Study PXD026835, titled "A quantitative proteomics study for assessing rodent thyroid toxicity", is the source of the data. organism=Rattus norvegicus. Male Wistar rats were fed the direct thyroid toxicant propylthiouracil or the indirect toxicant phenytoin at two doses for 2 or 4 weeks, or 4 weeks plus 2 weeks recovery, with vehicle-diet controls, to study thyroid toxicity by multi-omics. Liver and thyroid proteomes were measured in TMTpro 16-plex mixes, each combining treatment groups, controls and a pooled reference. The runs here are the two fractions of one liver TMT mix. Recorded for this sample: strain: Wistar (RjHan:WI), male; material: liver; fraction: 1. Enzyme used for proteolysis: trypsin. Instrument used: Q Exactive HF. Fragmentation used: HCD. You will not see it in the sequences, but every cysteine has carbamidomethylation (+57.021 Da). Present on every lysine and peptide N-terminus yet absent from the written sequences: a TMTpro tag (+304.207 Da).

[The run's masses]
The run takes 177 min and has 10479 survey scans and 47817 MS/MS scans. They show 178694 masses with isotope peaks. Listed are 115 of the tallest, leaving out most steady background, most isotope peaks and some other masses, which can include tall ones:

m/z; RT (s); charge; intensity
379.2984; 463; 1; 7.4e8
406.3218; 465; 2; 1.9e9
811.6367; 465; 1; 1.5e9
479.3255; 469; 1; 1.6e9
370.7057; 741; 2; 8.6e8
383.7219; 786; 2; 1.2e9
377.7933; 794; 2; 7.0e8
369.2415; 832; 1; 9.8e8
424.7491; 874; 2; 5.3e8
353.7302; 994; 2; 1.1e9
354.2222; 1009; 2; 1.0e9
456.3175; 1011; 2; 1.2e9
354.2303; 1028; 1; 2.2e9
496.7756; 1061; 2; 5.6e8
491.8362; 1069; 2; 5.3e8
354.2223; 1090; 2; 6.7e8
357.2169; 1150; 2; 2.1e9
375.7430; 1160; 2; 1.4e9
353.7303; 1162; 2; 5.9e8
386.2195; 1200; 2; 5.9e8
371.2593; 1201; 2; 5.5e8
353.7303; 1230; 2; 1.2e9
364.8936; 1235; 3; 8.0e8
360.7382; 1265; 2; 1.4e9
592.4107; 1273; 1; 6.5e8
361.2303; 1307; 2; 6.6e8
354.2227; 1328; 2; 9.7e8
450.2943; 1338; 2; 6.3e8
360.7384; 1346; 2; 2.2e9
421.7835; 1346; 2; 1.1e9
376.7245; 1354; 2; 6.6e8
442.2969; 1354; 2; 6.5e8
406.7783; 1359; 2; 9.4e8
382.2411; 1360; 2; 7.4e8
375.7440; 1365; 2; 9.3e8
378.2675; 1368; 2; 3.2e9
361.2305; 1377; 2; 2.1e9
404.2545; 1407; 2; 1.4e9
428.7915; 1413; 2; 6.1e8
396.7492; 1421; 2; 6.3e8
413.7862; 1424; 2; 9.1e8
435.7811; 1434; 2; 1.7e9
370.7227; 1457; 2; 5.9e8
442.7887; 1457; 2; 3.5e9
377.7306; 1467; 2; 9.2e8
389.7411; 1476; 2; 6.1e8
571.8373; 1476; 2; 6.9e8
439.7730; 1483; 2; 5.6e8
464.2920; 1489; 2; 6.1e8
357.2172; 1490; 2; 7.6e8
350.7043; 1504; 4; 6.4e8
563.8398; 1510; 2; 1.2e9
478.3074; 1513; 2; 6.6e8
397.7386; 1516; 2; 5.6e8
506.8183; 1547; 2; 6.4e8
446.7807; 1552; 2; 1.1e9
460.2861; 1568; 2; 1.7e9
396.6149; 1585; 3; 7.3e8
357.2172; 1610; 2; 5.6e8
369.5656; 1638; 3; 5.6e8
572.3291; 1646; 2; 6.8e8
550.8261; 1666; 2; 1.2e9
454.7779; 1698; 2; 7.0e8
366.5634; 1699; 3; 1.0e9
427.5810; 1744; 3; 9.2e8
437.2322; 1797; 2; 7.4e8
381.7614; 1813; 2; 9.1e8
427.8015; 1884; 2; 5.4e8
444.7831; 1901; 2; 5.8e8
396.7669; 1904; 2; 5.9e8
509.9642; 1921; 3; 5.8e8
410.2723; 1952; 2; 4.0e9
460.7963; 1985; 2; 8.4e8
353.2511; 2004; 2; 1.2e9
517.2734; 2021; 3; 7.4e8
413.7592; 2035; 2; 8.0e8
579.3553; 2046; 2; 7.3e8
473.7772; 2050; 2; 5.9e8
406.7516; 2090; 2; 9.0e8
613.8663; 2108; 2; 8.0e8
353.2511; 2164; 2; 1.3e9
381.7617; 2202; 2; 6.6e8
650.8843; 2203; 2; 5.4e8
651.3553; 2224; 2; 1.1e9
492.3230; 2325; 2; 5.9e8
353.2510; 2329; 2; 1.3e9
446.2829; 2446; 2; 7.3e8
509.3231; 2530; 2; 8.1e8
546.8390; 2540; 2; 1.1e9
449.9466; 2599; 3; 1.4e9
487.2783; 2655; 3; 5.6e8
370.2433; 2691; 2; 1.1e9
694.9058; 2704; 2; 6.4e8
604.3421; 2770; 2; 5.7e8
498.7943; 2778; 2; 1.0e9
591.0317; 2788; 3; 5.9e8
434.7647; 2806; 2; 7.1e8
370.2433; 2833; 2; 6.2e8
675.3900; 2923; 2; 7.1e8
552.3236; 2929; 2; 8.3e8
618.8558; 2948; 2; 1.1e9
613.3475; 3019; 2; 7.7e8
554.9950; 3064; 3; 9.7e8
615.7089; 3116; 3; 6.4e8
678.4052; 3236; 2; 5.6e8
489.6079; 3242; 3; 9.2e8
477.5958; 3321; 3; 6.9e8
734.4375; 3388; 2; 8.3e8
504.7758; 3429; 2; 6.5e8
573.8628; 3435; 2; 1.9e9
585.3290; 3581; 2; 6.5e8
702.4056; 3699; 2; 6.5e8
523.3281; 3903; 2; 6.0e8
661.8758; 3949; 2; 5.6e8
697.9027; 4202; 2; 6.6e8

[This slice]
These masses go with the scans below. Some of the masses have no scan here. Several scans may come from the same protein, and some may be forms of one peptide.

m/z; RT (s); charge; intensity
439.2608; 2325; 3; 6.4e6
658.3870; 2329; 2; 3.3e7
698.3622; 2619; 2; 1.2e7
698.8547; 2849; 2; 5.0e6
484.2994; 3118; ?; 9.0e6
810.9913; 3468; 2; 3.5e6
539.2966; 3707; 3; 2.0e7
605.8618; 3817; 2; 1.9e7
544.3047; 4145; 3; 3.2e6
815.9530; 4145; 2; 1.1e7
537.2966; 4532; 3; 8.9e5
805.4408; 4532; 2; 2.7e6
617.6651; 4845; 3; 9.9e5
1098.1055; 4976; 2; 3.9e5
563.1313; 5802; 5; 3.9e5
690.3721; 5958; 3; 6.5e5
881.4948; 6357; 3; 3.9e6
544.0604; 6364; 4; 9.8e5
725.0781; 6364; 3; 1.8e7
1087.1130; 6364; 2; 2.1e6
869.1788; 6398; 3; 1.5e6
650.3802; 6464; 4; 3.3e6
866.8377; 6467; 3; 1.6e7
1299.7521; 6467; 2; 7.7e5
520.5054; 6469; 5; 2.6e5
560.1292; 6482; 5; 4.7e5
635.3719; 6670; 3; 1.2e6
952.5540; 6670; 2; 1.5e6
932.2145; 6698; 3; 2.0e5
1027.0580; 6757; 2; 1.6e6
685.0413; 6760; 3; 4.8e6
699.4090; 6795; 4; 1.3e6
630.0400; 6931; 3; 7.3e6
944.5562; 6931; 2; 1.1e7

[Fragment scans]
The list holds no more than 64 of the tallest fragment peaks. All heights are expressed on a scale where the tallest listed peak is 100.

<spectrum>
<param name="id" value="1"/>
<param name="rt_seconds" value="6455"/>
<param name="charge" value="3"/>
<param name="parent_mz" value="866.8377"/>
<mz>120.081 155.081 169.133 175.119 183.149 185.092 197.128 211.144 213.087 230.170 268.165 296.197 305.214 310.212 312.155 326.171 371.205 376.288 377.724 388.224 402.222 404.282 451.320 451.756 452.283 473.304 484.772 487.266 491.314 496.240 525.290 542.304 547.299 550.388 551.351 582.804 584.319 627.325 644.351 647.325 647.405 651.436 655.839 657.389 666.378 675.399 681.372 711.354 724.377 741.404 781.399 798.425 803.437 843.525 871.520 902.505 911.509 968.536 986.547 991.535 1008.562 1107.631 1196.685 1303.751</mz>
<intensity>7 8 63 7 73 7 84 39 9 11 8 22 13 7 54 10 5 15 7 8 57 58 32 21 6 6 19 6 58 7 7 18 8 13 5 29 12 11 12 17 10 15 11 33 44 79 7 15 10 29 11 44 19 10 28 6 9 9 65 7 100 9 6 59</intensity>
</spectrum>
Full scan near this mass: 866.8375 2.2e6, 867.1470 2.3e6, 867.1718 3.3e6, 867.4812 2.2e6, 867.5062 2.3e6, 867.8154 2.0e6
Peak assignments: 175.119 is y1 +R; 547.299 is y5; 644.351 is y6 +P; 741.404 is y7 +P; 371.205 is y7^2+; 798.425 is y8 +G; 911.509 is y9 +I; 1008.562 is y10 +P; 1107.631 is y11 +V; 1303.751 is y13 +PV; 404.282 is b1 +V; 491.314 is b2 +S; 675.399 is b4 +PS; 871.520 is b6 +PV; 986.547 is b7 +D; 1196.685 is b9 +PI; 627.325 is y6-17; 724.377 is y7-17; 781.399 is y8-17; 991.535 is y10-17; 473.304 is b2-18; 657.389 is b4-18; 968.536 is b7-18; 376.288 is a1; 647.405 is a4; 843.525 is a6; 155.081 is int GP; 169.133 is int PV-28; 183.149 is int PI-28; 185.092 is int SP; 197.128 is int PV; 211.144 is int PI; 213.087 is int DP; 268.165 is int PIG; 296.197 is int VPV; 310.212 is int PIV; 312.155 is int PVD; 326.171 is int DPI; 496.240 is int PSPVD; 120.081 is Imm-F; 305.214 is cleaved tag
Call: VSPSPVDPIVPVVPIGPPPAGFR
Reliability: near certain

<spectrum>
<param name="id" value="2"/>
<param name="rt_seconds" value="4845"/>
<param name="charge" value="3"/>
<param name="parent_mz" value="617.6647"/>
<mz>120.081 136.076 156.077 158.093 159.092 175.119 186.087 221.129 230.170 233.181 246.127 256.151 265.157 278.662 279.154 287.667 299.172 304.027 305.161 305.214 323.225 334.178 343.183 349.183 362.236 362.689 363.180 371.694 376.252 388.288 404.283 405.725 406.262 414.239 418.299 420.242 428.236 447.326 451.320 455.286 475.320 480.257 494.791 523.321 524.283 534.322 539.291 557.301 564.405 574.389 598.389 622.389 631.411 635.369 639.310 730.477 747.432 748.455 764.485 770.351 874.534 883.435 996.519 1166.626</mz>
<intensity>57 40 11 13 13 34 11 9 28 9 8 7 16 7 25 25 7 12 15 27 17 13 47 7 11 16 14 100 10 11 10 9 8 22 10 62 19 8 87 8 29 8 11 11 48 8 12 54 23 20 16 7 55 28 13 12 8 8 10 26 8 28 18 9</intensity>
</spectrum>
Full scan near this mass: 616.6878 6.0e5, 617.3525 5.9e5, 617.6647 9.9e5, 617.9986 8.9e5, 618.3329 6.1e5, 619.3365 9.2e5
Peak assignments: 175.119 is y1 +R; 524.283 is y4 +TTF; 639.310 is y5 +D; 770.351 is y6 +M; 883.435 is y7 +L; 996.519 is y8 +L; 1166.626 is y10 +GL; 420.242 is b1 +N[+0.9840]; 557.301 is b2 +H; 279.154 is b2^2+; 343.183 is b3^2+ +Q; 371.694 is b4^2+ +G; 428.236 is b5^2+ +L; 158.093 is y1-17; 305.161 is y2-17; 539.291 is b2-18; 334.178 is b3-18^2+; 362.689 is b4-18^2+; 363.180 is b4-17^2+; 186.087 is int QG; 299.172 is int QGL; 120.081 is Imm-F; 305.214 is cleaved tag
Call: N[+0.9840]HQGLLLMDTTFR
Reliability: near certain

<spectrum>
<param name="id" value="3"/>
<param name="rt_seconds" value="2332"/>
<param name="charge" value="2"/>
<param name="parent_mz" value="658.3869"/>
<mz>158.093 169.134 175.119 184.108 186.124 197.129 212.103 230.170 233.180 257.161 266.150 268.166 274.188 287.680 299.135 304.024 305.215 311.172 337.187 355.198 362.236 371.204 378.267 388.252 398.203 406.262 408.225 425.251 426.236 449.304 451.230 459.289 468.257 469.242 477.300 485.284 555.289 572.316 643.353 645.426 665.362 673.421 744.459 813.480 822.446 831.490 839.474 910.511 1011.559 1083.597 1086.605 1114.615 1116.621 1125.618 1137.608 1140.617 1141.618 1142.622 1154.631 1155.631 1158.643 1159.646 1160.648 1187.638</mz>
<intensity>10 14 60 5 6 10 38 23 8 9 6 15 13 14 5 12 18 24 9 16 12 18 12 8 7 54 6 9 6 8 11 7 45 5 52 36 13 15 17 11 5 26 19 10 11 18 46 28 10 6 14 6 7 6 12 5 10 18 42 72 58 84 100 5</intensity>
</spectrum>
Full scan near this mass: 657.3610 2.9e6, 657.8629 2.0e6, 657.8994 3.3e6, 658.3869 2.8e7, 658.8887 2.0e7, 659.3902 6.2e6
Peak assignments: 175.119 is y1 +R; 274.188 is y2 +V; 485.284 is y4 +PN; 572.316 is y5 +S; 643.353 is y6 +A; 839.474 is y8 +PV; 910.511 is y9 +A; 406.262 is b1 +T; 477.300 is b2 +A; 673.421 is b4 +PV; 744.459 is b5 +A; 831.490 is b6 +S; 158.093 is y1-17; 257.161 is y2-17; 371.204 is y3-17; 468.257 is y4-17; 555.289 is y5-17; 822.446 is y8-17; 459.289 is b2-18; 813.480 is b6-18; 378.267 is a1; 449.304 is a2; 645.426 is a4; 169.134 is int PV-28; 184.108 is int PN-28; 197.129 is int PV; 212.103 is int PN; 268.166 is int APV; 299.135 is int SPN; 311.172 is int PNV; 355.198 is int PVAS; 398.203 is int SPNV; 305.215 is cleaved tag
Call: TAPVASPNVR
Reliability: near certain

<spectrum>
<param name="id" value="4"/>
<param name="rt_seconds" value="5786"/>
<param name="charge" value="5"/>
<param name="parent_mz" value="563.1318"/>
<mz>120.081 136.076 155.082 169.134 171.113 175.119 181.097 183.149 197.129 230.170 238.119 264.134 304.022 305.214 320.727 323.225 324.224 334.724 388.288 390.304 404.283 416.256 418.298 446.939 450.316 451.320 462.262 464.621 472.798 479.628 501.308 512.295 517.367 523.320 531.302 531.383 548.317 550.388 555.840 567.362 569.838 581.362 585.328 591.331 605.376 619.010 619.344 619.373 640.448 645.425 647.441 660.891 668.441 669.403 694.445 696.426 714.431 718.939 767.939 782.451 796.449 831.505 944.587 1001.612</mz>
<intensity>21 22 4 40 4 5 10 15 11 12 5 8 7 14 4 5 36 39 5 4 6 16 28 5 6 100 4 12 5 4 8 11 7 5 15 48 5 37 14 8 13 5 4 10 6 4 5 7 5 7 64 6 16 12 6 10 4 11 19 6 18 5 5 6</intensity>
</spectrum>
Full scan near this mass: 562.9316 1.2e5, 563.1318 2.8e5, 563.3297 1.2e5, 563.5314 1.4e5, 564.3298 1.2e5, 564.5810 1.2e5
Peak assignments: 451.320 is y1 +K; 550.388 is y2 +V; 647.441 is y3 +P; 324.224 is y3^2+; 418.298 is b1 +L; 531.383 is b2 +L; 668.441 is b3 +H; 334.724 is b3^2+; 831.505 is b4 +Y; 416.256 is b4^2+; 944.587 is b5 +L; 472.798 is b5^2+; 1001.612 is b6 +G; 501.308 is b6^2+; 569.838 is b7^2+ +H; 619.373 is b8^2+ +V; 462.262 is b9^3+ +M[+15.9949]; 390.304 is a1; 640.448 is a3; 155.082 is int GP; 169.134 is int PV-28; 171.113 is int LG; 197.129 is int PV; 136.076 is Imm-Y; 305.214 is cleaved tag
Call: LLHYLGHVM[+15.9949]VNGPTTPIPVK at M+1
Reliability: very likely

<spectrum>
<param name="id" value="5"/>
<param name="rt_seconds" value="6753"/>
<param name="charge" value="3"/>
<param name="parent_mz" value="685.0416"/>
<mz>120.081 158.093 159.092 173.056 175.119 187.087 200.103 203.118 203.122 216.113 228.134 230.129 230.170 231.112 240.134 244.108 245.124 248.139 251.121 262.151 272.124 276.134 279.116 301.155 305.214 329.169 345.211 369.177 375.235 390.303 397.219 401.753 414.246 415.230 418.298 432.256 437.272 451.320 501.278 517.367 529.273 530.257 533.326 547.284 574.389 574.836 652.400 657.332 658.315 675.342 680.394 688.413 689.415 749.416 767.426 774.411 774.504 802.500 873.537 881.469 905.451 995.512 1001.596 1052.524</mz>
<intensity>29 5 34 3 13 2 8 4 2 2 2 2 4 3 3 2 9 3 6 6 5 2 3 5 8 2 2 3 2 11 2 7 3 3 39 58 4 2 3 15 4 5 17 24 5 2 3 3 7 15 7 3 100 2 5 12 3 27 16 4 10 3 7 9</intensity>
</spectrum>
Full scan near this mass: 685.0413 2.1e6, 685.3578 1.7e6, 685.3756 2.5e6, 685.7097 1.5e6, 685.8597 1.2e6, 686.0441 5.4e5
Peak assignments: 175.119 is y1 +R; 262.151 is y2 +S; 375.235 is y3 +L; 432.256 is y4 +G; 547.284 is y5 +N[+0.9840]; 675.342 is y6 +Q; 774.411 is y7 +V; 905.451 is y8 +M; 1052.524 is y9 +F; 418.298 is b1 +I; 517.367 is b2 +V; 574.389 is b3 +G; 689.415 is b4 +D; 802.500 is b5 +L; 873.537 is b6 +A; 1001.596 is b7 +Q; 158.093 is y1-17; 245.124 is y2-17; 414.246 is y4-18; 415.230 is y4-17; 529.273 is y5-18; 530.257 is y5-17; 657.332 is y6-18; 658.315 is y6-17; 329.169 is y6-18^2+; 390.303 is a1; 774.504 is a5; 173.056 is int GD; 200.103 is int AQ; 228.134 is int VQ; 248.139 is int QF-28; 251.121 is int FM-28; 272.124 is int VGD; 276.134 is int QF; 279.116 is int FM; 120.081 is Imm-F; 305.214 is cleaved tag
Call: IVGDLAQFMVQN[+0.9840]GLSR
Reliability: near certain

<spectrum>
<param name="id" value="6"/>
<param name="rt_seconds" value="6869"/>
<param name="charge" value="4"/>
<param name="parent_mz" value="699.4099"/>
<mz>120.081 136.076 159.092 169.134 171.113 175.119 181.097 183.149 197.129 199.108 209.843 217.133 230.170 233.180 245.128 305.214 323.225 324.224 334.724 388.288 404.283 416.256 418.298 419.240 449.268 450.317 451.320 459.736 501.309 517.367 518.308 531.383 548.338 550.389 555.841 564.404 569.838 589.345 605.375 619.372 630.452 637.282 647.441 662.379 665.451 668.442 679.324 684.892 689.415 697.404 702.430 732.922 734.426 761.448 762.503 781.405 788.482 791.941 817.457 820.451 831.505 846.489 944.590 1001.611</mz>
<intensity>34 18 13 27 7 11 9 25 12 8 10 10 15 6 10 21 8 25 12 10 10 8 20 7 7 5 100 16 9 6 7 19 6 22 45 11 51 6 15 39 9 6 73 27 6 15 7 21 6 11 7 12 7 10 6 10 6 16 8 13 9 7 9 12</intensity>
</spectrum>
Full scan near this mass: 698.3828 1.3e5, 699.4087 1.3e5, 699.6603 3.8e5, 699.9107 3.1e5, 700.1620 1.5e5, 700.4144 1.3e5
Peak assignments: 451.320 is y1 +K; 550.389 is y2 +V; 647.441 is y3 +P; 324.224 is y3^2+; 418.298 is b1 +L; 531.383 is b2 +L; 668.442 is b3 +H; 334.724 is b3^2+; 831.505 is b4 +Y; 416.256 is b4^2+; 944.590 is b5 +L; 1001.611 is b6 +G; 501.309 is b6^2+; 569.838 is b7^2+ +H; 619.372 is b8^2+ +V; 684.892 is b9^2+ +M; 734.426 is b10^2+ +V; 169.134 is int PV-28; 171.113 is int LG; 181.097 is int PT-18; 197.129 is int PV; 199.108 is int PT; 136.076 is Imm-Y; 305.214 is cleaved tag
Call: LLHYLGHVMVNGPTTPIPVK
Reliability: very likely

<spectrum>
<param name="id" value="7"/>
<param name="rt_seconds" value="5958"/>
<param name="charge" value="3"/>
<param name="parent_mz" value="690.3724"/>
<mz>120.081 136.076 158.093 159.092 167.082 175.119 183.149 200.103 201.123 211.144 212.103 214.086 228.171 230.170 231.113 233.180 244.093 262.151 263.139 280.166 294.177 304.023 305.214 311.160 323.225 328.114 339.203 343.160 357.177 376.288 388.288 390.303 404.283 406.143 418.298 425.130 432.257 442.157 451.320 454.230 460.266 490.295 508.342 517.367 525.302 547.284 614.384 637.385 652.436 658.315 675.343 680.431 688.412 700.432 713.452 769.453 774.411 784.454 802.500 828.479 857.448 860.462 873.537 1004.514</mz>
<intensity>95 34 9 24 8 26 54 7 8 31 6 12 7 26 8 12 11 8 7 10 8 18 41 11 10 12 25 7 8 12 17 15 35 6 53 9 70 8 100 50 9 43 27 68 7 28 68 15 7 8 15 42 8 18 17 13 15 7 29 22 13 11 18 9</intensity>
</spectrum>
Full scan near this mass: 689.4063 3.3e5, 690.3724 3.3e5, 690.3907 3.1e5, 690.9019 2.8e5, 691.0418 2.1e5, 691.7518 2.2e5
Compared with scan 5, the neutral mass is about 15.99 Da heavier. The peaks in common include that scan's b5, b6, y1, y2, y4, y5, y6 and y7.
Peak assignments: 175.119 is y1 +R; 262.151 is y2 +S; 432.257 is y4 +GL; 547.284 is y5 +N[+0.9840]; 675.343 is y6 +Q; 774.411 is y7 +V; 418.298 is b1 +I; 517.367 is b2 +V; 802.500 is b5 +GDL; 873.537 is b6 +A; 158.093 is y1-17; 658.315 is y6-17; 857.448 is y8-64; 1004.514 is y9-64; 390.303 is a1; 343.160 is int VQN[+0.9840]; 357.177 is int GDLA; 120.081 is Imm-F; 305.214 is cleaved tag
Call: IVGDLAQFM[+15.9949]VQN[+0.9840]GLSR
Reliability: near certain

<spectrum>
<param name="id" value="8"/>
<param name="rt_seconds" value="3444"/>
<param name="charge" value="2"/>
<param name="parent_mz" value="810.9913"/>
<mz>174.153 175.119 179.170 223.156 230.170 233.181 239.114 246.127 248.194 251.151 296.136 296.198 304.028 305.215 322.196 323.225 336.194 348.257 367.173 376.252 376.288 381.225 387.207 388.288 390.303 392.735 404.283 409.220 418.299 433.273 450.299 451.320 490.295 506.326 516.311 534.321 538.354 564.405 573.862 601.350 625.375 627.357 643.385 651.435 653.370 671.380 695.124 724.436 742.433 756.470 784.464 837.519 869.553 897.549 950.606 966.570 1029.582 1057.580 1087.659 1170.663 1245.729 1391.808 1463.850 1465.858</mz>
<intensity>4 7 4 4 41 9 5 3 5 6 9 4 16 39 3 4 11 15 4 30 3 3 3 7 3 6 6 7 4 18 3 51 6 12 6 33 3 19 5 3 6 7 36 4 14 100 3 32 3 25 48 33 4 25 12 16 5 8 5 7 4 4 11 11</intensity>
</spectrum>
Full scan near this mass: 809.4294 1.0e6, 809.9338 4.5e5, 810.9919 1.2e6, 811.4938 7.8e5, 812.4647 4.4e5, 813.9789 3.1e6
Peak assignments: 451.320 is y1 +K; 564.405 is y2 +I; 724.436 is y3 +C; 837.519 is y4 +L; 950.606 is y5 +I; 1087.659 is y6 +H; 1245.729 is y8 +GT; 376.252 is b1 +A; 433.273 is b2 +G; 534.321 is b3 +T; 671.380 is b4 +H; 336.194 is b4^2+; 784.464 is b5 +I; 392.735 is b5^2+; 897.549 is b6 +L; 1057.580 is b7 +C; 1170.663 is b8 +I; 516.311 is b3-18; 653.370 is b4-18; 348.257 is a1; 506.326 is a3; 643.385 is a4; 756.470 is a5; 869.553 is a6; 1029.582 is a7; 223.156 is int HI-28; 239.114 is int TH; 251.151 is int HI; 296.136 is int GTH; 387.207 is int ILC; 409.220 is int GTHI; 305.215 is cleaved tag
Call: AGTHILCIK
Reliability: near certain

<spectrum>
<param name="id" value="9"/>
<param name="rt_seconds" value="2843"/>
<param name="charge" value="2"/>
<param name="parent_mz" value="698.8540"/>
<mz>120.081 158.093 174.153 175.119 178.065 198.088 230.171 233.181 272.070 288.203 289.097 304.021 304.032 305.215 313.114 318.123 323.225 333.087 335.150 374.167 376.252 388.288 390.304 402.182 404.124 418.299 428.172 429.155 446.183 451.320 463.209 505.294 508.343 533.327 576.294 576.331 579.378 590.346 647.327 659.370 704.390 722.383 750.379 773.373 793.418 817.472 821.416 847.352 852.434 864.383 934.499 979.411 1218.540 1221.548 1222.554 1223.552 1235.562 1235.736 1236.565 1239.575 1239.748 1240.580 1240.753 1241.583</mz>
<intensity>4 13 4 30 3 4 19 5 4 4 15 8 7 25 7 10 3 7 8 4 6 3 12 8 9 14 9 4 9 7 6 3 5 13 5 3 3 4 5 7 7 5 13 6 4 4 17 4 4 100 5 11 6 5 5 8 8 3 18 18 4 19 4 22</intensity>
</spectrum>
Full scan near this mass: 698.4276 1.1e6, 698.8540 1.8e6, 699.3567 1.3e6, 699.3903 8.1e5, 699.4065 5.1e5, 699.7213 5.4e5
Peak assignments: 175.119 is y1 +R; 335.150 is y2 +C; 463.209 is y3 +Q; 576.294 is y4 +I; 647.327 is y5 +A; 864.383 is y7 +GC; 979.411 is y8 +N[+0.9840]; 418.299 is b1 +I; 533.327 is b2 +N[+0.9840]; 590.346 is b3 +G; 750.379 is b4 +C; 821.416 is b5 +A; 934.499 is b6 +I; 158.093 is y1-17; 318.123 is y2-17; 446.183 is y3-17; 847.352 is y7-17; 390.304 is a1; 722.383 is a4; 793.418 is a5; 289.097 is int QC; 333.087 is int N[+0.9840]GC; 402.182 is int IQC; 404.124 is int N[+0.9840]GCA; 305.215 is cleaved tag
Call: IN[+0.9840]GCAIQCR
Reliability: near certain

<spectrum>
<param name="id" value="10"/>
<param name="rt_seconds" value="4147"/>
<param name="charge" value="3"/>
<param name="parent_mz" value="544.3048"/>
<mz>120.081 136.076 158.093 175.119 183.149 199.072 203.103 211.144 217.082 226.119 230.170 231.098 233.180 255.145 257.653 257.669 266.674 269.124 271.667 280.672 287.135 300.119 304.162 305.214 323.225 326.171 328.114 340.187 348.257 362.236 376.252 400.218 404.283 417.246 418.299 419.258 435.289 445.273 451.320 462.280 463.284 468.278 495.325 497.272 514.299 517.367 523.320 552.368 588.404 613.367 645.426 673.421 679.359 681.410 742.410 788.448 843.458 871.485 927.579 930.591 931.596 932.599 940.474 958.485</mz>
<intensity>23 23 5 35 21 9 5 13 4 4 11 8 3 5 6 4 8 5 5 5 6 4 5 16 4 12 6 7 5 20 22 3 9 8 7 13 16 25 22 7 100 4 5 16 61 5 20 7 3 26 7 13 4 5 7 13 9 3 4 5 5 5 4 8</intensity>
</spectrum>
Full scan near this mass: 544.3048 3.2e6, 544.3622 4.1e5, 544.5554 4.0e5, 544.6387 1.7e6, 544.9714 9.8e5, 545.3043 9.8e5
Peak assignments: 175.119 is y1 +R; 304.162 is y2 +E; 417.246 is y3 +L; 514.299 is y4 +P; 257.653 is y4^2+; 613.367 is y5 +V; 742.410 is y6 +E; 843.458 is y7 +T; 958.485 is y8 +D; 362.236 is b1 +G; 463.284 is b2 +T; 673.421 is b4 +PL; 788.448 is b5 +D; 158.093 is y1-17; 287.135 is y2-17; 400.218 is y3-17; 497.272 is y4-17; 940.474 is y8-18; 445.273 is b2-18; 871.485 is b6-18; 435.289 is a2; 645.426 is a4; 183.149 is int PL-28; 199.072 is int DT-18; 203.103 is int TE-28; 211.144 is int PL; 217.082 is int DT; 231.098 is int TE; 326.171 is int PLD; 340.187 is int PLE; 305.214 is cleaved tag
Call: GTPLDTEVPLER
Reliability: near certain

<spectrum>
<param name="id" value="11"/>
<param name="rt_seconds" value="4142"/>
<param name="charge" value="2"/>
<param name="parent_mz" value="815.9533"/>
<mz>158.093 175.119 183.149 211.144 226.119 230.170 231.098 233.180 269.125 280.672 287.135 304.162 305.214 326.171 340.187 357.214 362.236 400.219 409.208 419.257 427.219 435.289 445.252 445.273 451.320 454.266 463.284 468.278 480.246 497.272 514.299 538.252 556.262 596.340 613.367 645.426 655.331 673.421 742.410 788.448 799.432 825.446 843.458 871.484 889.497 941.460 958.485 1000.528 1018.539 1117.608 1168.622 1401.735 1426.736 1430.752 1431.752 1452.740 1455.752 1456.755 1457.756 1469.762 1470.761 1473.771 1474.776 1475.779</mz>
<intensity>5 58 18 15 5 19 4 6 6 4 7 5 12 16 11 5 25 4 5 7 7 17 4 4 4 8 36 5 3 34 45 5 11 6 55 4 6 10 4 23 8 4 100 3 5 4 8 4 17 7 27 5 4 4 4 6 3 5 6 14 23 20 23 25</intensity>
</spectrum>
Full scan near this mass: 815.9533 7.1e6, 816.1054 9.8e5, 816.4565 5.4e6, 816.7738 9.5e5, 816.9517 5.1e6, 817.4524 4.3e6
The same neutral mass as scan 10, at another charge and at about the same time. Recurring here: that scan's b5, y1, y2, y4, y5, y6, y7 and y8.
Peak assignments: 175.119 is y1 +R; 304.162 is y2 +E; 514.299 is y4 +PL; 613.367 is y5 +V; 742.410 is y6 +E; 843.458 is y7 +T; 958.485 is y8 +D; 1168.622 is y10 +PL; 362.236 is b1 +G; 463.284 is b2 +T; 673.421 is b4 +PL; 788.448 is b5 +D; 889.497 is b6 +T; 1018.539 is b7 +E; 1117.608 is b8 +V; 158.093 is y1-17; 287.135 is y2-17; 400.219 is y3-17; 497.272 is y4-17; 596.340 is y5-17; 825.446 is y7-18; 941.460 is y8-17; 445.273 is b2-18; 871.484 is b6-18; 1000.528 is b7-18; 435.289 is a2; 645.426 is a4; 183.149 is int PL-28; 211.144 is int PL; 231.098 is int TE; 326.171 is int PLD; 340.187 is int PLE; 427.219 is int TPLD; 556.262 is int PLDTE; 655.331 is int PLDTEV; 305.214 is cleaved tag
Call: GTPLDTEVPLER
Reliability: near certain

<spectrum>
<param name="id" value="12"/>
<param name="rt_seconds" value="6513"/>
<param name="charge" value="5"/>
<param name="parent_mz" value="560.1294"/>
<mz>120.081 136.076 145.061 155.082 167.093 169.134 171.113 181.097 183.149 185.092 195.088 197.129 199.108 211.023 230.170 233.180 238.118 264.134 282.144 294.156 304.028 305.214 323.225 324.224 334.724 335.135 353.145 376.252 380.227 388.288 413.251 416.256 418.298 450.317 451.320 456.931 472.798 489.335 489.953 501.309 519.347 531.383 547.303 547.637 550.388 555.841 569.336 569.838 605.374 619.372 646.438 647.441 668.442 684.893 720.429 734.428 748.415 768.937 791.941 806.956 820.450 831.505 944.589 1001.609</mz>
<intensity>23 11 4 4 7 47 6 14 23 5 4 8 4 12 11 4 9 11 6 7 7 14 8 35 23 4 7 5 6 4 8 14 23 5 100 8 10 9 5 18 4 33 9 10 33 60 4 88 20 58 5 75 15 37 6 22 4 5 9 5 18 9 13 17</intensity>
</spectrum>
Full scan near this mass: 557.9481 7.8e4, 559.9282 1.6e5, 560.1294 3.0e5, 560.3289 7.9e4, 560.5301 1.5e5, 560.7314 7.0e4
Peak assignments: 451.320 is y1 +K; 550.388 is y2 +V; 647.441 is y3 +P; 324.224 is y3^2+; 418.298 is b1 +L; 531.383 is b2 +L; 668.442 is b3 +H; 334.724 is b3^2+; 831.505 is b4 +Y; 416.256 is b4^2+; 944.589 is b5 +L; 472.798 is b5^2+; 1001.609 is b6 +G; 501.309 is b6^2+; 569.838 is b7^2+ +H; 380.227 is b7^3+; 619.372 is b8^2+ +V; 413.251 is b8^3+; 684.893 is b9^2+ +M; 456.931 is b9^3+; 734.428 is b10^2+ +V; 489.953 is b10^3+; 791.941 is b11^2+ +N[+0.9840]; 820.450 is b12^2+ +G; 547.303 is b12^3+; 155.082 is int GP; 167.093 is int GH-28; 169.134 is int PV-28; 171.113 is int LG; 181.097 is int PT-18; 195.088 is int GH; 197.129 is int PV; 199.108 is int PT; 294.156 is int GHV; 136.076 is Imm-Y; 305.214 is cleaved tag; 547.637 is b12^3+ isotope
Call: LLHYLGHVMVN[+0.9840]GPTTPIPVK at M+1
Reliability: very likely

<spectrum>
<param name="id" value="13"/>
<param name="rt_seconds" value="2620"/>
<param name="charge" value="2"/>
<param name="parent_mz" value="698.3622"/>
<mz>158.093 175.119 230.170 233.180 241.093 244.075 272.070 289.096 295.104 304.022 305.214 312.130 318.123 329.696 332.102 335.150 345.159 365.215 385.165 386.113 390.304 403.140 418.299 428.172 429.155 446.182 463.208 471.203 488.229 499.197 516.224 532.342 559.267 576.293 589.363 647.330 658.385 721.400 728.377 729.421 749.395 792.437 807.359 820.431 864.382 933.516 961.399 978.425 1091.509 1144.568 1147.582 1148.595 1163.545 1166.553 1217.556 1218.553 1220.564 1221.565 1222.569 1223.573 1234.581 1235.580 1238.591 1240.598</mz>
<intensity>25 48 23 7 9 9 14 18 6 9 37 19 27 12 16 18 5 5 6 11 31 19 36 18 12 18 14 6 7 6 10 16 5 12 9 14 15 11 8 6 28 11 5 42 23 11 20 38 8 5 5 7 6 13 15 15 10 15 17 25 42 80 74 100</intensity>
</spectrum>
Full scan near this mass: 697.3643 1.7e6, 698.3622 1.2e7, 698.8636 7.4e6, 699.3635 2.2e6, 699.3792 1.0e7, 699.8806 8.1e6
Against scan 9, the neutral mass is about 0.98 Da lighter. The peaks in common include scan 9's b1, y1, y2, y3, y4, y5 and y7. Shifted by that mass: scan 9's b2 to 532.342, b3 to 589.363, b4 to 749.395, b5 to 820.431, b6 to 933.516.
Peak assignments: 175.119 is y1 +R; 335.150 is y2 +C; 463.208 is y3 +Q; 576.293 is y4 +I; 647.330 is y5 +A; 807.359 is y6 +C; 864.382 is y7 +G; 978.425 is y8 +N; 418.299 is b1 +I; 532.342 is b2 +N; 589.363 is b3 +G; 749.395 is b4 +C; 820.431 is b5 +A; 933.516 is b6 +I; 158.093 is y1-17; 318.123 is y2-17; 446.182 is y3-17; 559.267 is y4-17; 961.399 is y8-17; 390.304 is a1; 721.400 is a4; 792.437 is a5; 289.096 is int GCA; 332.102 is int NGC; 345.159 is int CAI; 403.140 is int NGCA; 305.214 is cleaved tag
Call: INGCAIQCR
Reliability: near certain

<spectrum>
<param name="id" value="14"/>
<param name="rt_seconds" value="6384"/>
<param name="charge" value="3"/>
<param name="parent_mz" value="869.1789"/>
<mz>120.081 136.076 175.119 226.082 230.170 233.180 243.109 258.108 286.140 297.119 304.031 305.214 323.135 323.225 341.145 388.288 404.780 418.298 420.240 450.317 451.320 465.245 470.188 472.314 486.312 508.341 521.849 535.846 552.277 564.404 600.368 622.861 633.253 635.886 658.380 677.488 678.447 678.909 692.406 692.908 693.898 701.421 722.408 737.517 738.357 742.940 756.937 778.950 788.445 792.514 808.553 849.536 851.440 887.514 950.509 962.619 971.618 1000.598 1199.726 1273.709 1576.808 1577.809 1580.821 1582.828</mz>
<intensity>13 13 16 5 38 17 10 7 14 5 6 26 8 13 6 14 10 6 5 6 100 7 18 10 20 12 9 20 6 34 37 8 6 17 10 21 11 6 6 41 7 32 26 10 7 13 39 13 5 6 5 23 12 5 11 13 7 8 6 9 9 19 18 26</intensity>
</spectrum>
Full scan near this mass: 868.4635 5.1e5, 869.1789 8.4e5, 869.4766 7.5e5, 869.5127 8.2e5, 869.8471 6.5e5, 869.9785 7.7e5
Peak assignments: 451.320 is y1 +K; 564.404 is y2 +I; 677.488 is y3 +L; 792.514 is y4 +D; 849.536 is y5 +G; 962.619 is y6 +L; 737.517 is b1 +K; 808.553 is b2 +A; 404.780 is b2^2+; 971.618 is b3 +Y; 486.312 is b3^2+; 535.846 is b4^2+ +V; 1199.726 is b5 +E; 600.368 is b5^2+; 635.886 is b6^2+ +A; 692.908 is b7^2+ +N; 756.937 is b8^2+ +Q; 243.109 is int NQ; 286.140 is int LGD; 136.076 is Imm-Y; 305.214 is cleaved tag
Call: KAYVEANQMLGDLIK
Reliability: near certain

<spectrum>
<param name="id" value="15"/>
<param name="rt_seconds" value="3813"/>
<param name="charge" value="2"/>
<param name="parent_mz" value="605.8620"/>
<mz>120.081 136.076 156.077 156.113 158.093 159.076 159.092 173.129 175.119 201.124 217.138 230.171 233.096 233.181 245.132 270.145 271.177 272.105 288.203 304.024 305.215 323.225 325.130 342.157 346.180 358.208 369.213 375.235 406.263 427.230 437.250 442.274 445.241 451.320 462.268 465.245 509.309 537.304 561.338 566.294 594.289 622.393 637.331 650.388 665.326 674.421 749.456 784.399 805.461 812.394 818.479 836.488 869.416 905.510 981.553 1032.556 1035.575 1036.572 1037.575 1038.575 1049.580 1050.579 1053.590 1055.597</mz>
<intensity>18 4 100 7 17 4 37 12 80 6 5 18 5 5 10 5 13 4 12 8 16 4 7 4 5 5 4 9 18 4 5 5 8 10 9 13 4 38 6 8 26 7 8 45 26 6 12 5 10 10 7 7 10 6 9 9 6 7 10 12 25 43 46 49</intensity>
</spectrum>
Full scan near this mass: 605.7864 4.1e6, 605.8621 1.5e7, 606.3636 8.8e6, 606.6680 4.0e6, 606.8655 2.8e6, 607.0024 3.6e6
Peak assignments: 175.119 is y1 +R; 288.203 is y2 +L; 375.235 is y3 +S; 462.268 is y4 +S; 561.338 is y5 +V; 674.421 is y6 +L; 805.461 is y7 +M; 406.263 is b1 +T; 537.304 is b2 +M; 650.388 is b3 +L; 749.456 is b4 +V; 836.488 is b5 +S; 158.093 is y1-17; 271.177 is y2-17; 358.208 is y3-17; 445.241 is y4-17; 818.479 is b5-18; 905.510 is b6-18; 509.309 is a2; 622.393 is a3; 305.215 is cleaved tag
Call: TMLVSSLR
Reliability: near certain

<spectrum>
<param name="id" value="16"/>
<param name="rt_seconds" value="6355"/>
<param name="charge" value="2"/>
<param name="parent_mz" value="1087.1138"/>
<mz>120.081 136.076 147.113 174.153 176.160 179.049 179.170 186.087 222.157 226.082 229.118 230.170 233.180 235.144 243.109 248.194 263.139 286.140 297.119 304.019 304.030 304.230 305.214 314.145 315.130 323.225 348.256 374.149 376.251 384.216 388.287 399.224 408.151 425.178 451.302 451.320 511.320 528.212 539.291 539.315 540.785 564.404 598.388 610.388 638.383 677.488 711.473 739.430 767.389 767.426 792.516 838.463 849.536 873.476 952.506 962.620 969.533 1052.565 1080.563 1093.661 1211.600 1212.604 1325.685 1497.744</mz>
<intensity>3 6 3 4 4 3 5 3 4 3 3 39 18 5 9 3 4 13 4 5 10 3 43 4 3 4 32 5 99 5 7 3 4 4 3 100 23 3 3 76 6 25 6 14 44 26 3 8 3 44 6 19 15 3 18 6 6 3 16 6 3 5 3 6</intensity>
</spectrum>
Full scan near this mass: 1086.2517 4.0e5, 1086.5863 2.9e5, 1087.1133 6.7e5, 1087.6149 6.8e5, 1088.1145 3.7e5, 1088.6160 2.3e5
Compared with scan 14, this peptide measures about 432.30 Da lighter. The peaks in common include that scan's y1, y2, y3, y4, y5 and y6. Shifted by that mass: that scan's b2 to 376.251 (b1 here), b3 to 539.315 (b2 here), b5 to 767.426 (b4 here).
Peak assignments: 451.320 is y1 +K; 564.404 is y2 +I; 677.488 is y3 +L; 792.516 is y4 +D; 849.536 is y5 +G; 962.620 is y6 +L; 1093.661 is y7 +M; 376.251 is b1 +A; 539.315 is b2 +Y; 638.383 is b3 +V; 767.426 is b4 +E; 838.463 is b5 +A; 952.506 is b6 +N; 1080.563 is b7 +Q; 1211.600 is b8 +M; 348.256 is a1; 511.320 is a2; 610.388 is a3; 739.430 is a4; 1052.565 is a7; 186.087 is int AN; 229.118 is int VE; 235.144 is int YV-28; 243.109 is int NQ; 263.139 is int YV; 286.140 is int LGD; 297.119 is int EAN-18; 314.145 is int ANQ; 315.130 is int EAN; 374.149 is int NQM; 399.224 is int LGDL; 136.076 is Imm-Y; 305.214 is cleaved tag
Call: AYVEANQMLGDLIK
Reliability: near certain

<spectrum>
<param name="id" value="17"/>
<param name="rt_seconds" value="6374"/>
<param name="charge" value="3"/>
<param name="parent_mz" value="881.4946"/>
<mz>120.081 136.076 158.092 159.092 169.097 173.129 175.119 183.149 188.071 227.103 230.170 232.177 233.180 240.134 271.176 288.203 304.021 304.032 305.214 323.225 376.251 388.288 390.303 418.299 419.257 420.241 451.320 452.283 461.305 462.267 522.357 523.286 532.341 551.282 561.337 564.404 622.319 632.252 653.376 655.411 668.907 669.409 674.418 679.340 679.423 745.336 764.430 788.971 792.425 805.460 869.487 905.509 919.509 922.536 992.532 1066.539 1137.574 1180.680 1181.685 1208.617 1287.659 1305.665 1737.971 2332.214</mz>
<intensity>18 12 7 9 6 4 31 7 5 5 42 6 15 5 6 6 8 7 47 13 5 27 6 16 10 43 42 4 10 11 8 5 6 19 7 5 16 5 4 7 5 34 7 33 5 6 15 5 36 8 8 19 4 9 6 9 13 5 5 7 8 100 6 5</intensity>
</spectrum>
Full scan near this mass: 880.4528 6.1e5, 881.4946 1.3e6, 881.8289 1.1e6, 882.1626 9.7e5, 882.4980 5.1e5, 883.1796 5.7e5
Relative to scan 15, the neutral mass is about 1431.75 Da heavier. Shared peaks include scan 15's y1, y2, y4, y5, y6 and y7.
Peak assignments: 175.119 is y1 +R; 288.203 is y2 +L; 462.267 is y4 +SS; 561.337 is y5 +V; 674.418 is y6 +L; 805.460 is y7 +M; 1066.539 is y9 +CT; 1137.574 is y10 +A; 1208.617 is y11 +A; 1305.665 is y12 +P; 1737.971 is y13 +K; 869.487 is y13^2+; 420.241 is b1 +D; 551.282 is b2 +M; 622.319 is b3 +A; 679.340 is b4 +G; 792.425 is b5 +L; 905.509 is b6 +L; 669.409 is b7^2+ +K; 788.971 is b10^2+ +PAA; 919.509 is b12^2+ +CT; 158.092 is y1-17; 271.176 is y2-17; 1287.659 is y12-18; 523.286 is a2; 764.430 is a5; 169.097 is int PA; 240.134 is int PAA; 632.252 is int PAACTM; 305.214 is cleaved tag
Call: DMAGLLKPAACTMLVSSLR
Reliability: near certain

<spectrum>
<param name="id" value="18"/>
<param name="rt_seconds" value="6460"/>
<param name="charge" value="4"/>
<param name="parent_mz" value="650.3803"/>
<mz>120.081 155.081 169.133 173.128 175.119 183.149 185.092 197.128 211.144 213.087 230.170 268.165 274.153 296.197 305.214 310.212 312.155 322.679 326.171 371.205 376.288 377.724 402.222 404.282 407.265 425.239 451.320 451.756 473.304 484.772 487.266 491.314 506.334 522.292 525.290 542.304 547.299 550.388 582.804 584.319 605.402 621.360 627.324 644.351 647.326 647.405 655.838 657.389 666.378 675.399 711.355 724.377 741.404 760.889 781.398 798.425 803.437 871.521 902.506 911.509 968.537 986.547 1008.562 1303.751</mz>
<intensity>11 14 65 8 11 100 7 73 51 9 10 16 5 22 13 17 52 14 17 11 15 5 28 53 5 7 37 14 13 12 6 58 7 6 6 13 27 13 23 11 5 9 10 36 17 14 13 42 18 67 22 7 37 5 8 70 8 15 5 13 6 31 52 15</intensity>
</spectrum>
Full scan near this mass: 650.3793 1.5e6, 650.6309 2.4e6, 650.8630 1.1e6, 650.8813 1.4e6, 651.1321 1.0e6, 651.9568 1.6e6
The same neutral mass as scan 1, at another charge and at about the same time. The peaks in common include scan 1's y5, y6, y7, y7^2+, y8, y9, y10 and y13.
Peak assignments: 175.119 is y1 +R; 547.299 is y5; 274.153 is y5^2+; 644.351 is y6 +P; 322.679 is y6^2+; 741.404 is y7 +P; 371.205 is y7^2+; 798.425 is y8 +G; 911.509 is y9 +I; 1008.562 is y10 +P; 1303.751 is y13 +PVV; 404.282 is b1 +V; 491.314 is b2 +S; 675.399 is b4 +PS; 871.521 is b6 +PV; 986.547 is b7 +D; 627.324 is y6-17; 724.377 is y7-17; 781.398 is y8-17; 473.304 is b2-18; 657.389 is b4-18; 968.537 is b7-18; 376.288 is a1; 647.405 is a4; 155.081 is int GP; 169.133 is int PV-28; 183.149 is int PI-28; 185.092 is int SP; 197.128 is int PV; 211.144 is int PI; 213.087 is int DP; 268.165 is int PIG; 296.197 is int VPV; 310.212 is int PIV; 312.155 is int PVD; 326.171 is int DPI; 407.265 is int PIVP; 425.239 is int VDPI; 506.334 is int PIVPV; 522.292 is int PVDPI; 605.402 is int PIVPVV; 621.360 is int PVDPIV; 120.081 is Imm-F; 305.214 is cleaved tag
Call: VSPSPVDPIVPVVPIGPPPAGFR
Reliability: near certain

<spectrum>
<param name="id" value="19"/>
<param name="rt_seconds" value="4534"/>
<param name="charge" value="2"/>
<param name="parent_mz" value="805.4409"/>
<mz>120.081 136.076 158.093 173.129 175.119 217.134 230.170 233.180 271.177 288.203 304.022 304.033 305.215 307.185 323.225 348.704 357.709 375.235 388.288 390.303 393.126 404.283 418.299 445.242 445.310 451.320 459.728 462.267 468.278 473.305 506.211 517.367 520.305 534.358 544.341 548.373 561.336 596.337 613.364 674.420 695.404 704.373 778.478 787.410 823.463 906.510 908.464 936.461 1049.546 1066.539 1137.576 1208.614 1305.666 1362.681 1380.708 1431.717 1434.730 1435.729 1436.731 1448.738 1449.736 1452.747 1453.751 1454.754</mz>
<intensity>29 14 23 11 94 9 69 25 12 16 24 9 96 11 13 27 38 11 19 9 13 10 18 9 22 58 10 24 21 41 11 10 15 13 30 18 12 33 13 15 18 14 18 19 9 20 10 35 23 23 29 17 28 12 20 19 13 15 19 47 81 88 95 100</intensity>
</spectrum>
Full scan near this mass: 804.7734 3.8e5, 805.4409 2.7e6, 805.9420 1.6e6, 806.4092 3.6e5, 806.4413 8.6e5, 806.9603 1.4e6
Relative to scan 15, this peptide measures about 399.16 Da heavier. Shared peaks include that scan's y1, y2, y3, y4, y5 and y6. Moved by the same mass: that scan's b2 to 936.461 (b6 here), b3 to 1049.546 (b7 here).
Peak assignments: 175.119 is y1 +R; 288.203 is y2 +L; 375.235 is y3 +S; 462.267 is y4 +S; 561.336 is y5 +V; 674.420 is y6 +L; 906.510 is y8 +TM; 1066.539 is y9 +C; 1137.576 is y10 +A; 1208.614 is y11 +A; 473.305 is b2 +PA; 544.341 is b3 +A; 704.373 is b4 +C; 936.461 is b6 +TM; 1049.546 is b7 +L; 158.093 is y1-17; 271.177 is y2-17; 445.242 is y4-17; 787.410 is b5-18; 445.310 is a2; 908.464 is a6; 393.126 is int CTM; 506.211 is int CTML; 305.215 is cleaved tag
Call: PAACTMLVSSLR
Reliability: near certain

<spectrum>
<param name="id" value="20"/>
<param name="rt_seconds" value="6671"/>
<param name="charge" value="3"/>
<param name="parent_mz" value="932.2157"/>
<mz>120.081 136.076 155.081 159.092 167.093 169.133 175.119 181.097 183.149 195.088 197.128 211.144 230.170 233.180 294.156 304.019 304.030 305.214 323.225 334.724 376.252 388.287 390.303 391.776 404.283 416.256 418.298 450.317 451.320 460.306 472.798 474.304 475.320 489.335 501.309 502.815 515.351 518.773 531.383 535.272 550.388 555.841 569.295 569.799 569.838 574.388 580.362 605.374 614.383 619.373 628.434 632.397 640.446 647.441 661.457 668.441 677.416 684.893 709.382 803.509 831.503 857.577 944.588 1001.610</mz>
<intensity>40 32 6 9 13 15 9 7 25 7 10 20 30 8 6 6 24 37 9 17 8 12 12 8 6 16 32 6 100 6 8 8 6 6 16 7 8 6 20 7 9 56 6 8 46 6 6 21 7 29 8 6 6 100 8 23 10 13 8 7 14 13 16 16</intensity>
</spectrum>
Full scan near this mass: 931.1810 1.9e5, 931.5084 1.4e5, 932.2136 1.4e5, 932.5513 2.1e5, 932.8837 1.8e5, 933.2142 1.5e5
The same neutral mass as scan 6, at another charge, but 3 min earlier. Shared peaks include scan 6's b6, b6^2+, b7^2+, b8^2+, b9^2+, y1, y2 and y3.
Peak assignments: 451.320 is y1 +K; 550.388 is y2 +V; 647.441 is y3 +P; 857.577 is y5 +PI; 418.298 is b1 +L; 531.383 is b2 +L; 668.441 is b3 +H; 334.724 is b3^2+; 831.503 is b4 +Y; 416.256 is b4^2+; 944.588 is b5 +L; 472.798 is b5^2+; 1001.610 is b6 +G; 501.309 is b6^2+; 569.838 is b7^2+ +H; 619.373 is b8^2+ +V; 684.893 is b9^2+ +M; 390.303 is a1; 640.446 is a3; 803.509 is a4; 155.081 is int GP; 167.093 is int GH-28; 169.133 is int PV-28; 183.149 is int PI-28; 195.088 is int GH; 197.128 is int PV; 211.144 is int PI; 294.156 is int GHV; 136.076 is Imm-Y; 305.214 is cleaved tag
Call: LLHYLGHVMVNGPTTPIPVK
Reliability: near certain

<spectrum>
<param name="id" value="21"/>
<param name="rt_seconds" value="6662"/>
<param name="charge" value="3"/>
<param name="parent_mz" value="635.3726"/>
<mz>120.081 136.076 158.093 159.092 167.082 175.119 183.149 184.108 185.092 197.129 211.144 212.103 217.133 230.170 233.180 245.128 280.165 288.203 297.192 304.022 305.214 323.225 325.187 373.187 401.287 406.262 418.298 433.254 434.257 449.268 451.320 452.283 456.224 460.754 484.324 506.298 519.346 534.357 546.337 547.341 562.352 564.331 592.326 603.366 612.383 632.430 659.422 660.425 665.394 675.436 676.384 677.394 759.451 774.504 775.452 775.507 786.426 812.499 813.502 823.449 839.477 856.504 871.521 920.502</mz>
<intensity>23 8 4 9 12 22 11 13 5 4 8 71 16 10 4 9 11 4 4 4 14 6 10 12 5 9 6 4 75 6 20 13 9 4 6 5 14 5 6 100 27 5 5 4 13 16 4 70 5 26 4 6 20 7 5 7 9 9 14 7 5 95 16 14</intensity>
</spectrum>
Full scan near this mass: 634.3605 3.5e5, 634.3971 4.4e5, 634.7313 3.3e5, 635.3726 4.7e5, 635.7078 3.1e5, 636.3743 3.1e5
Peak assignments: 175.119 is y1 +R; 288.203 is y2 +L; 401.287 is y3 +L; 676.384 is y5 +QM[+15.9949]; 823.449 is y6 +F; 920.502 is y7 +P; 460.754 is y7^2+; 434.257 is b1 +E; 547.341 is b2 +L; 660.425 is b3 +I; 871.521 is b5 +PN; 158.093 is y1-17; 484.324 is y4-64; 612.383 is y5-64; 759.451 is y6-64; 856.504 is y7-64; 406.262 is a1; 519.346 is a2; 632.430 is a3; 325.187 is int IPN; 373.187 is int PFQ; 120.081 is Imm-F; 305.214 is cleaved tag
Call: ELIPNIPFQM[+15.9949]LLR
Reliability: near certain

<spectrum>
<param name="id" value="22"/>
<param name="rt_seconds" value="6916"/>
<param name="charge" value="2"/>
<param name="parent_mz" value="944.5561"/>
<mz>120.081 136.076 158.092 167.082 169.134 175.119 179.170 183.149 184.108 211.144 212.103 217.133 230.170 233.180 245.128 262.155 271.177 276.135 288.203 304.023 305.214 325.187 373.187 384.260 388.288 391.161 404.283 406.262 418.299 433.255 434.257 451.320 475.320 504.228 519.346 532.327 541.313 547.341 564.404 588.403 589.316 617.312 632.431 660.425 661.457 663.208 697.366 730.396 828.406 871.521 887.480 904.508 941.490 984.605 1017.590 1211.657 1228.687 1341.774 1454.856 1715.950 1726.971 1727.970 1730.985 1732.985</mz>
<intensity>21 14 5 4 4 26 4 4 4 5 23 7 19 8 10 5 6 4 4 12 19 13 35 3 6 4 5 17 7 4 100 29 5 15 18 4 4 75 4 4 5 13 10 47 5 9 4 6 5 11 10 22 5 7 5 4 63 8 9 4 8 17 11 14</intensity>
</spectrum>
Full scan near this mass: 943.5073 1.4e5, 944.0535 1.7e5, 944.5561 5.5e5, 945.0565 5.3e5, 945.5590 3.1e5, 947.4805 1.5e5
Compared with scan 21, the neutral mass is about 16.00 Da lighter. Recurring here: that scan's b1, b2, b3, b5, y1 and y2. Moved by the same mass: that scan's y7 to 904.508.
Peak assignments: 175.119 is y1 +R; 288.203 is y2 +L; 532.327 is y4 +ML; 904.508 is y7 +PFQ; 1017.590 is y8 +I; 1228.687 is y10 +PN; 1341.774 is y11 +I; 1454.856 is y12 +L; 434.257 is b1 +E; 547.341 is b2 +L; 660.425 is b3 +I; 871.521 is b5 +PN; 984.605 is b6 +I; 158.092 is y1-17; 271.177 is y2-17; 384.260 is y3-17; 887.480 is y7-17; 1211.657 is y10-17; 406.262 is a1; 519.346 is a2; 632.431 is a3; 183.149 is int IP-28; 184.108 is int PN-28; 211.144 is int IP; 212.103 is int PN; 217.133 is int PF-28; 245.128 is int PF; 276.135 is int FQ; 325.187 is int IPN; 373.187 is int PFQ; 504.228 is int PFQM; 617.312 is int PFQML; 697.366 is int PNIPFQ; 730.396 is int PFQMLL; 120.081 is Imm-F; 305.214 is cleaved tag
Call: ELIPNIPFQMLLR
Reliability: near certain

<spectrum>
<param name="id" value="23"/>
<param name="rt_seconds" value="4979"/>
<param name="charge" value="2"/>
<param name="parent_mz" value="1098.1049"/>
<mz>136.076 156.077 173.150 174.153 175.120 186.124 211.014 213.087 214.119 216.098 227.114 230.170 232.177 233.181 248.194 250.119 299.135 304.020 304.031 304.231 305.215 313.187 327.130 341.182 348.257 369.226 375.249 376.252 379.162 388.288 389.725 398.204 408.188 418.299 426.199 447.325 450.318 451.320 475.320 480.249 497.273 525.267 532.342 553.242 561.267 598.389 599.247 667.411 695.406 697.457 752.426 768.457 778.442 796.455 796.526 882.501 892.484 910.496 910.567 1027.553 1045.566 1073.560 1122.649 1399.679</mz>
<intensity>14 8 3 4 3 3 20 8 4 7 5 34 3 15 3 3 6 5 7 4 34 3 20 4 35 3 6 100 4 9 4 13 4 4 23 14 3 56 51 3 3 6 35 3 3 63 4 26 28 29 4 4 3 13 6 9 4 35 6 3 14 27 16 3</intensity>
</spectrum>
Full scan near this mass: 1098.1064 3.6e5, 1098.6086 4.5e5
Peak assignments: 451.320 is y1 +K; 598.389 is y2 +F; 697.457 is y3 +V; 796.526 is y4 +V; 910.567 is y5 +N; 1122.649 is y7 +PD; 376.252 is b1 +A; 475.320 is b2 +V; 532.342 is b3 +G; 695.406 is b4 +Y; 796.455 is b5 +T; 910.496 is b6 +N; 1073.560 is b7 +Y; 1399.679 is b10 +PDN; 778.442 is b5-18; 892.484 is b6-18; 348.257 is a1; 447.325 is a2; 667.411 is a4; 768.457 is a5; 882.501 is a6; 1045.566 is a7; 186.124 is int NV-28; 213.087 is int PD; 214.119 is int NV; 216.098 is int TN; 313.187 is int NVV; 327.130 is int PDN; 379.162 is int YTN; 426.199 is int PDNV; 525.267 is int PDNVV; 136.076 is Imm-Y; 305.215 is cleaved tag
Call: AVGYTNYPDNVVFK
Reliability: near certain

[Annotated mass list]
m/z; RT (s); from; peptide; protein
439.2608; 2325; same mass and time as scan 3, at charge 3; TAPVASPNVR; Pc
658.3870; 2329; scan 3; TAPVASPNVR; Pc
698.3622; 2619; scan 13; INGCAIQCR; Pc
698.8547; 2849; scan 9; IN[+0.9840]GCAIQCR; Pc
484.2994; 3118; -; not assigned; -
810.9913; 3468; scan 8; AGTHILCIK; Pc
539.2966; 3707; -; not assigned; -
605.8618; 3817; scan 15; TMLVSSLR; Pc
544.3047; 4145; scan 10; GTPLDTEVPLER; Pc
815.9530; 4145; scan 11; GTPLDTEVPLER; Pc
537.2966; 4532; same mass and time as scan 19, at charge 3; PAACTMLVSSLR; Pc
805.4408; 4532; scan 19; PAACTMLVSSLR; Pc
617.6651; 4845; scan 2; N[+0.9840]HQGLLLMDTTFR; Pc
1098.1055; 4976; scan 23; AVGYTNYPDNVVFK; Pc
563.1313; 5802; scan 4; LLHYLGHVM[+15.9949]VNGPTTPIPVK at M+1; Pc
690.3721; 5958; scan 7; IVGDLAQFM[+15.9949]VQN[+0.9840]GLSR; Pc
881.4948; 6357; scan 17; DMAGLLKPAACTMLVSSLR; Pc
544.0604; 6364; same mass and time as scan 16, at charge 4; AYVEANQMLGDLIK; Pc
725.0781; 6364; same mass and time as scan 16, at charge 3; AYVEANQMLGDLIK; Pc
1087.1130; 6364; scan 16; AYVEANQMLGDLIK; Pc
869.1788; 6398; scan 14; KAYVEANQMLGDLIK; Pc
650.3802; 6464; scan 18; VSPSPVDPIVPVVPIGPPPAGFR; Pc
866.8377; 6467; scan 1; VSPSPVDPIVPVVPIGPPPAGFR; Pc
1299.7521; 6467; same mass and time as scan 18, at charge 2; VSPSPVDPIVPVVPIGPPPAGFR; Pc
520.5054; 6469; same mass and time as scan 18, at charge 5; VSPSPVDPIVPVVPIGPPPAGFR; Pc
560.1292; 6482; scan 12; LLHYLGHVMVN[+0.9840]GPTTPIPVK at M+1; Pc
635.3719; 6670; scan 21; ELIPNIPFQM[+15.9949]LLR; Pc
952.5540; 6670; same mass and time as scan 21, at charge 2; ELIPNIPFQM[+15.9949]LLR; Pc
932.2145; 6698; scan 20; LLHYLGHVMVNGPTTPIPVK; Pc
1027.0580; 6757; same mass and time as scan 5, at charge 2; IVGDLAQFMVQN[+0.9840]GLSR; Pc
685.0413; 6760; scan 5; IVGDLAQFMVQN[+0.9840]GLSR; Pc
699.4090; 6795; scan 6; LLHYLGHVMVNGPTTPIPVK; Pc
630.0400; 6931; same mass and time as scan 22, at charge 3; ELIPNIPFQMLLR; Pc
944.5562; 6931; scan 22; ELIPNIPFQMLLR; Pc

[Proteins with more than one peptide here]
- Scans 1, 2, 3, 4, 5, 6, 7, 8, 9, 10, 11, 12, 13, 14, 15, 16, 17, 18, 19, 20, 21, 22 and 23: 15 peptides of Pyruvate carboxylase, mitochondrial (Pc, P52873). These scans cover residues 21-30, 369-377, 500-542, 559-571, 632-644, 648-661, 733-760, 819-830, 892-906 and 913-928 of its 1178 residues.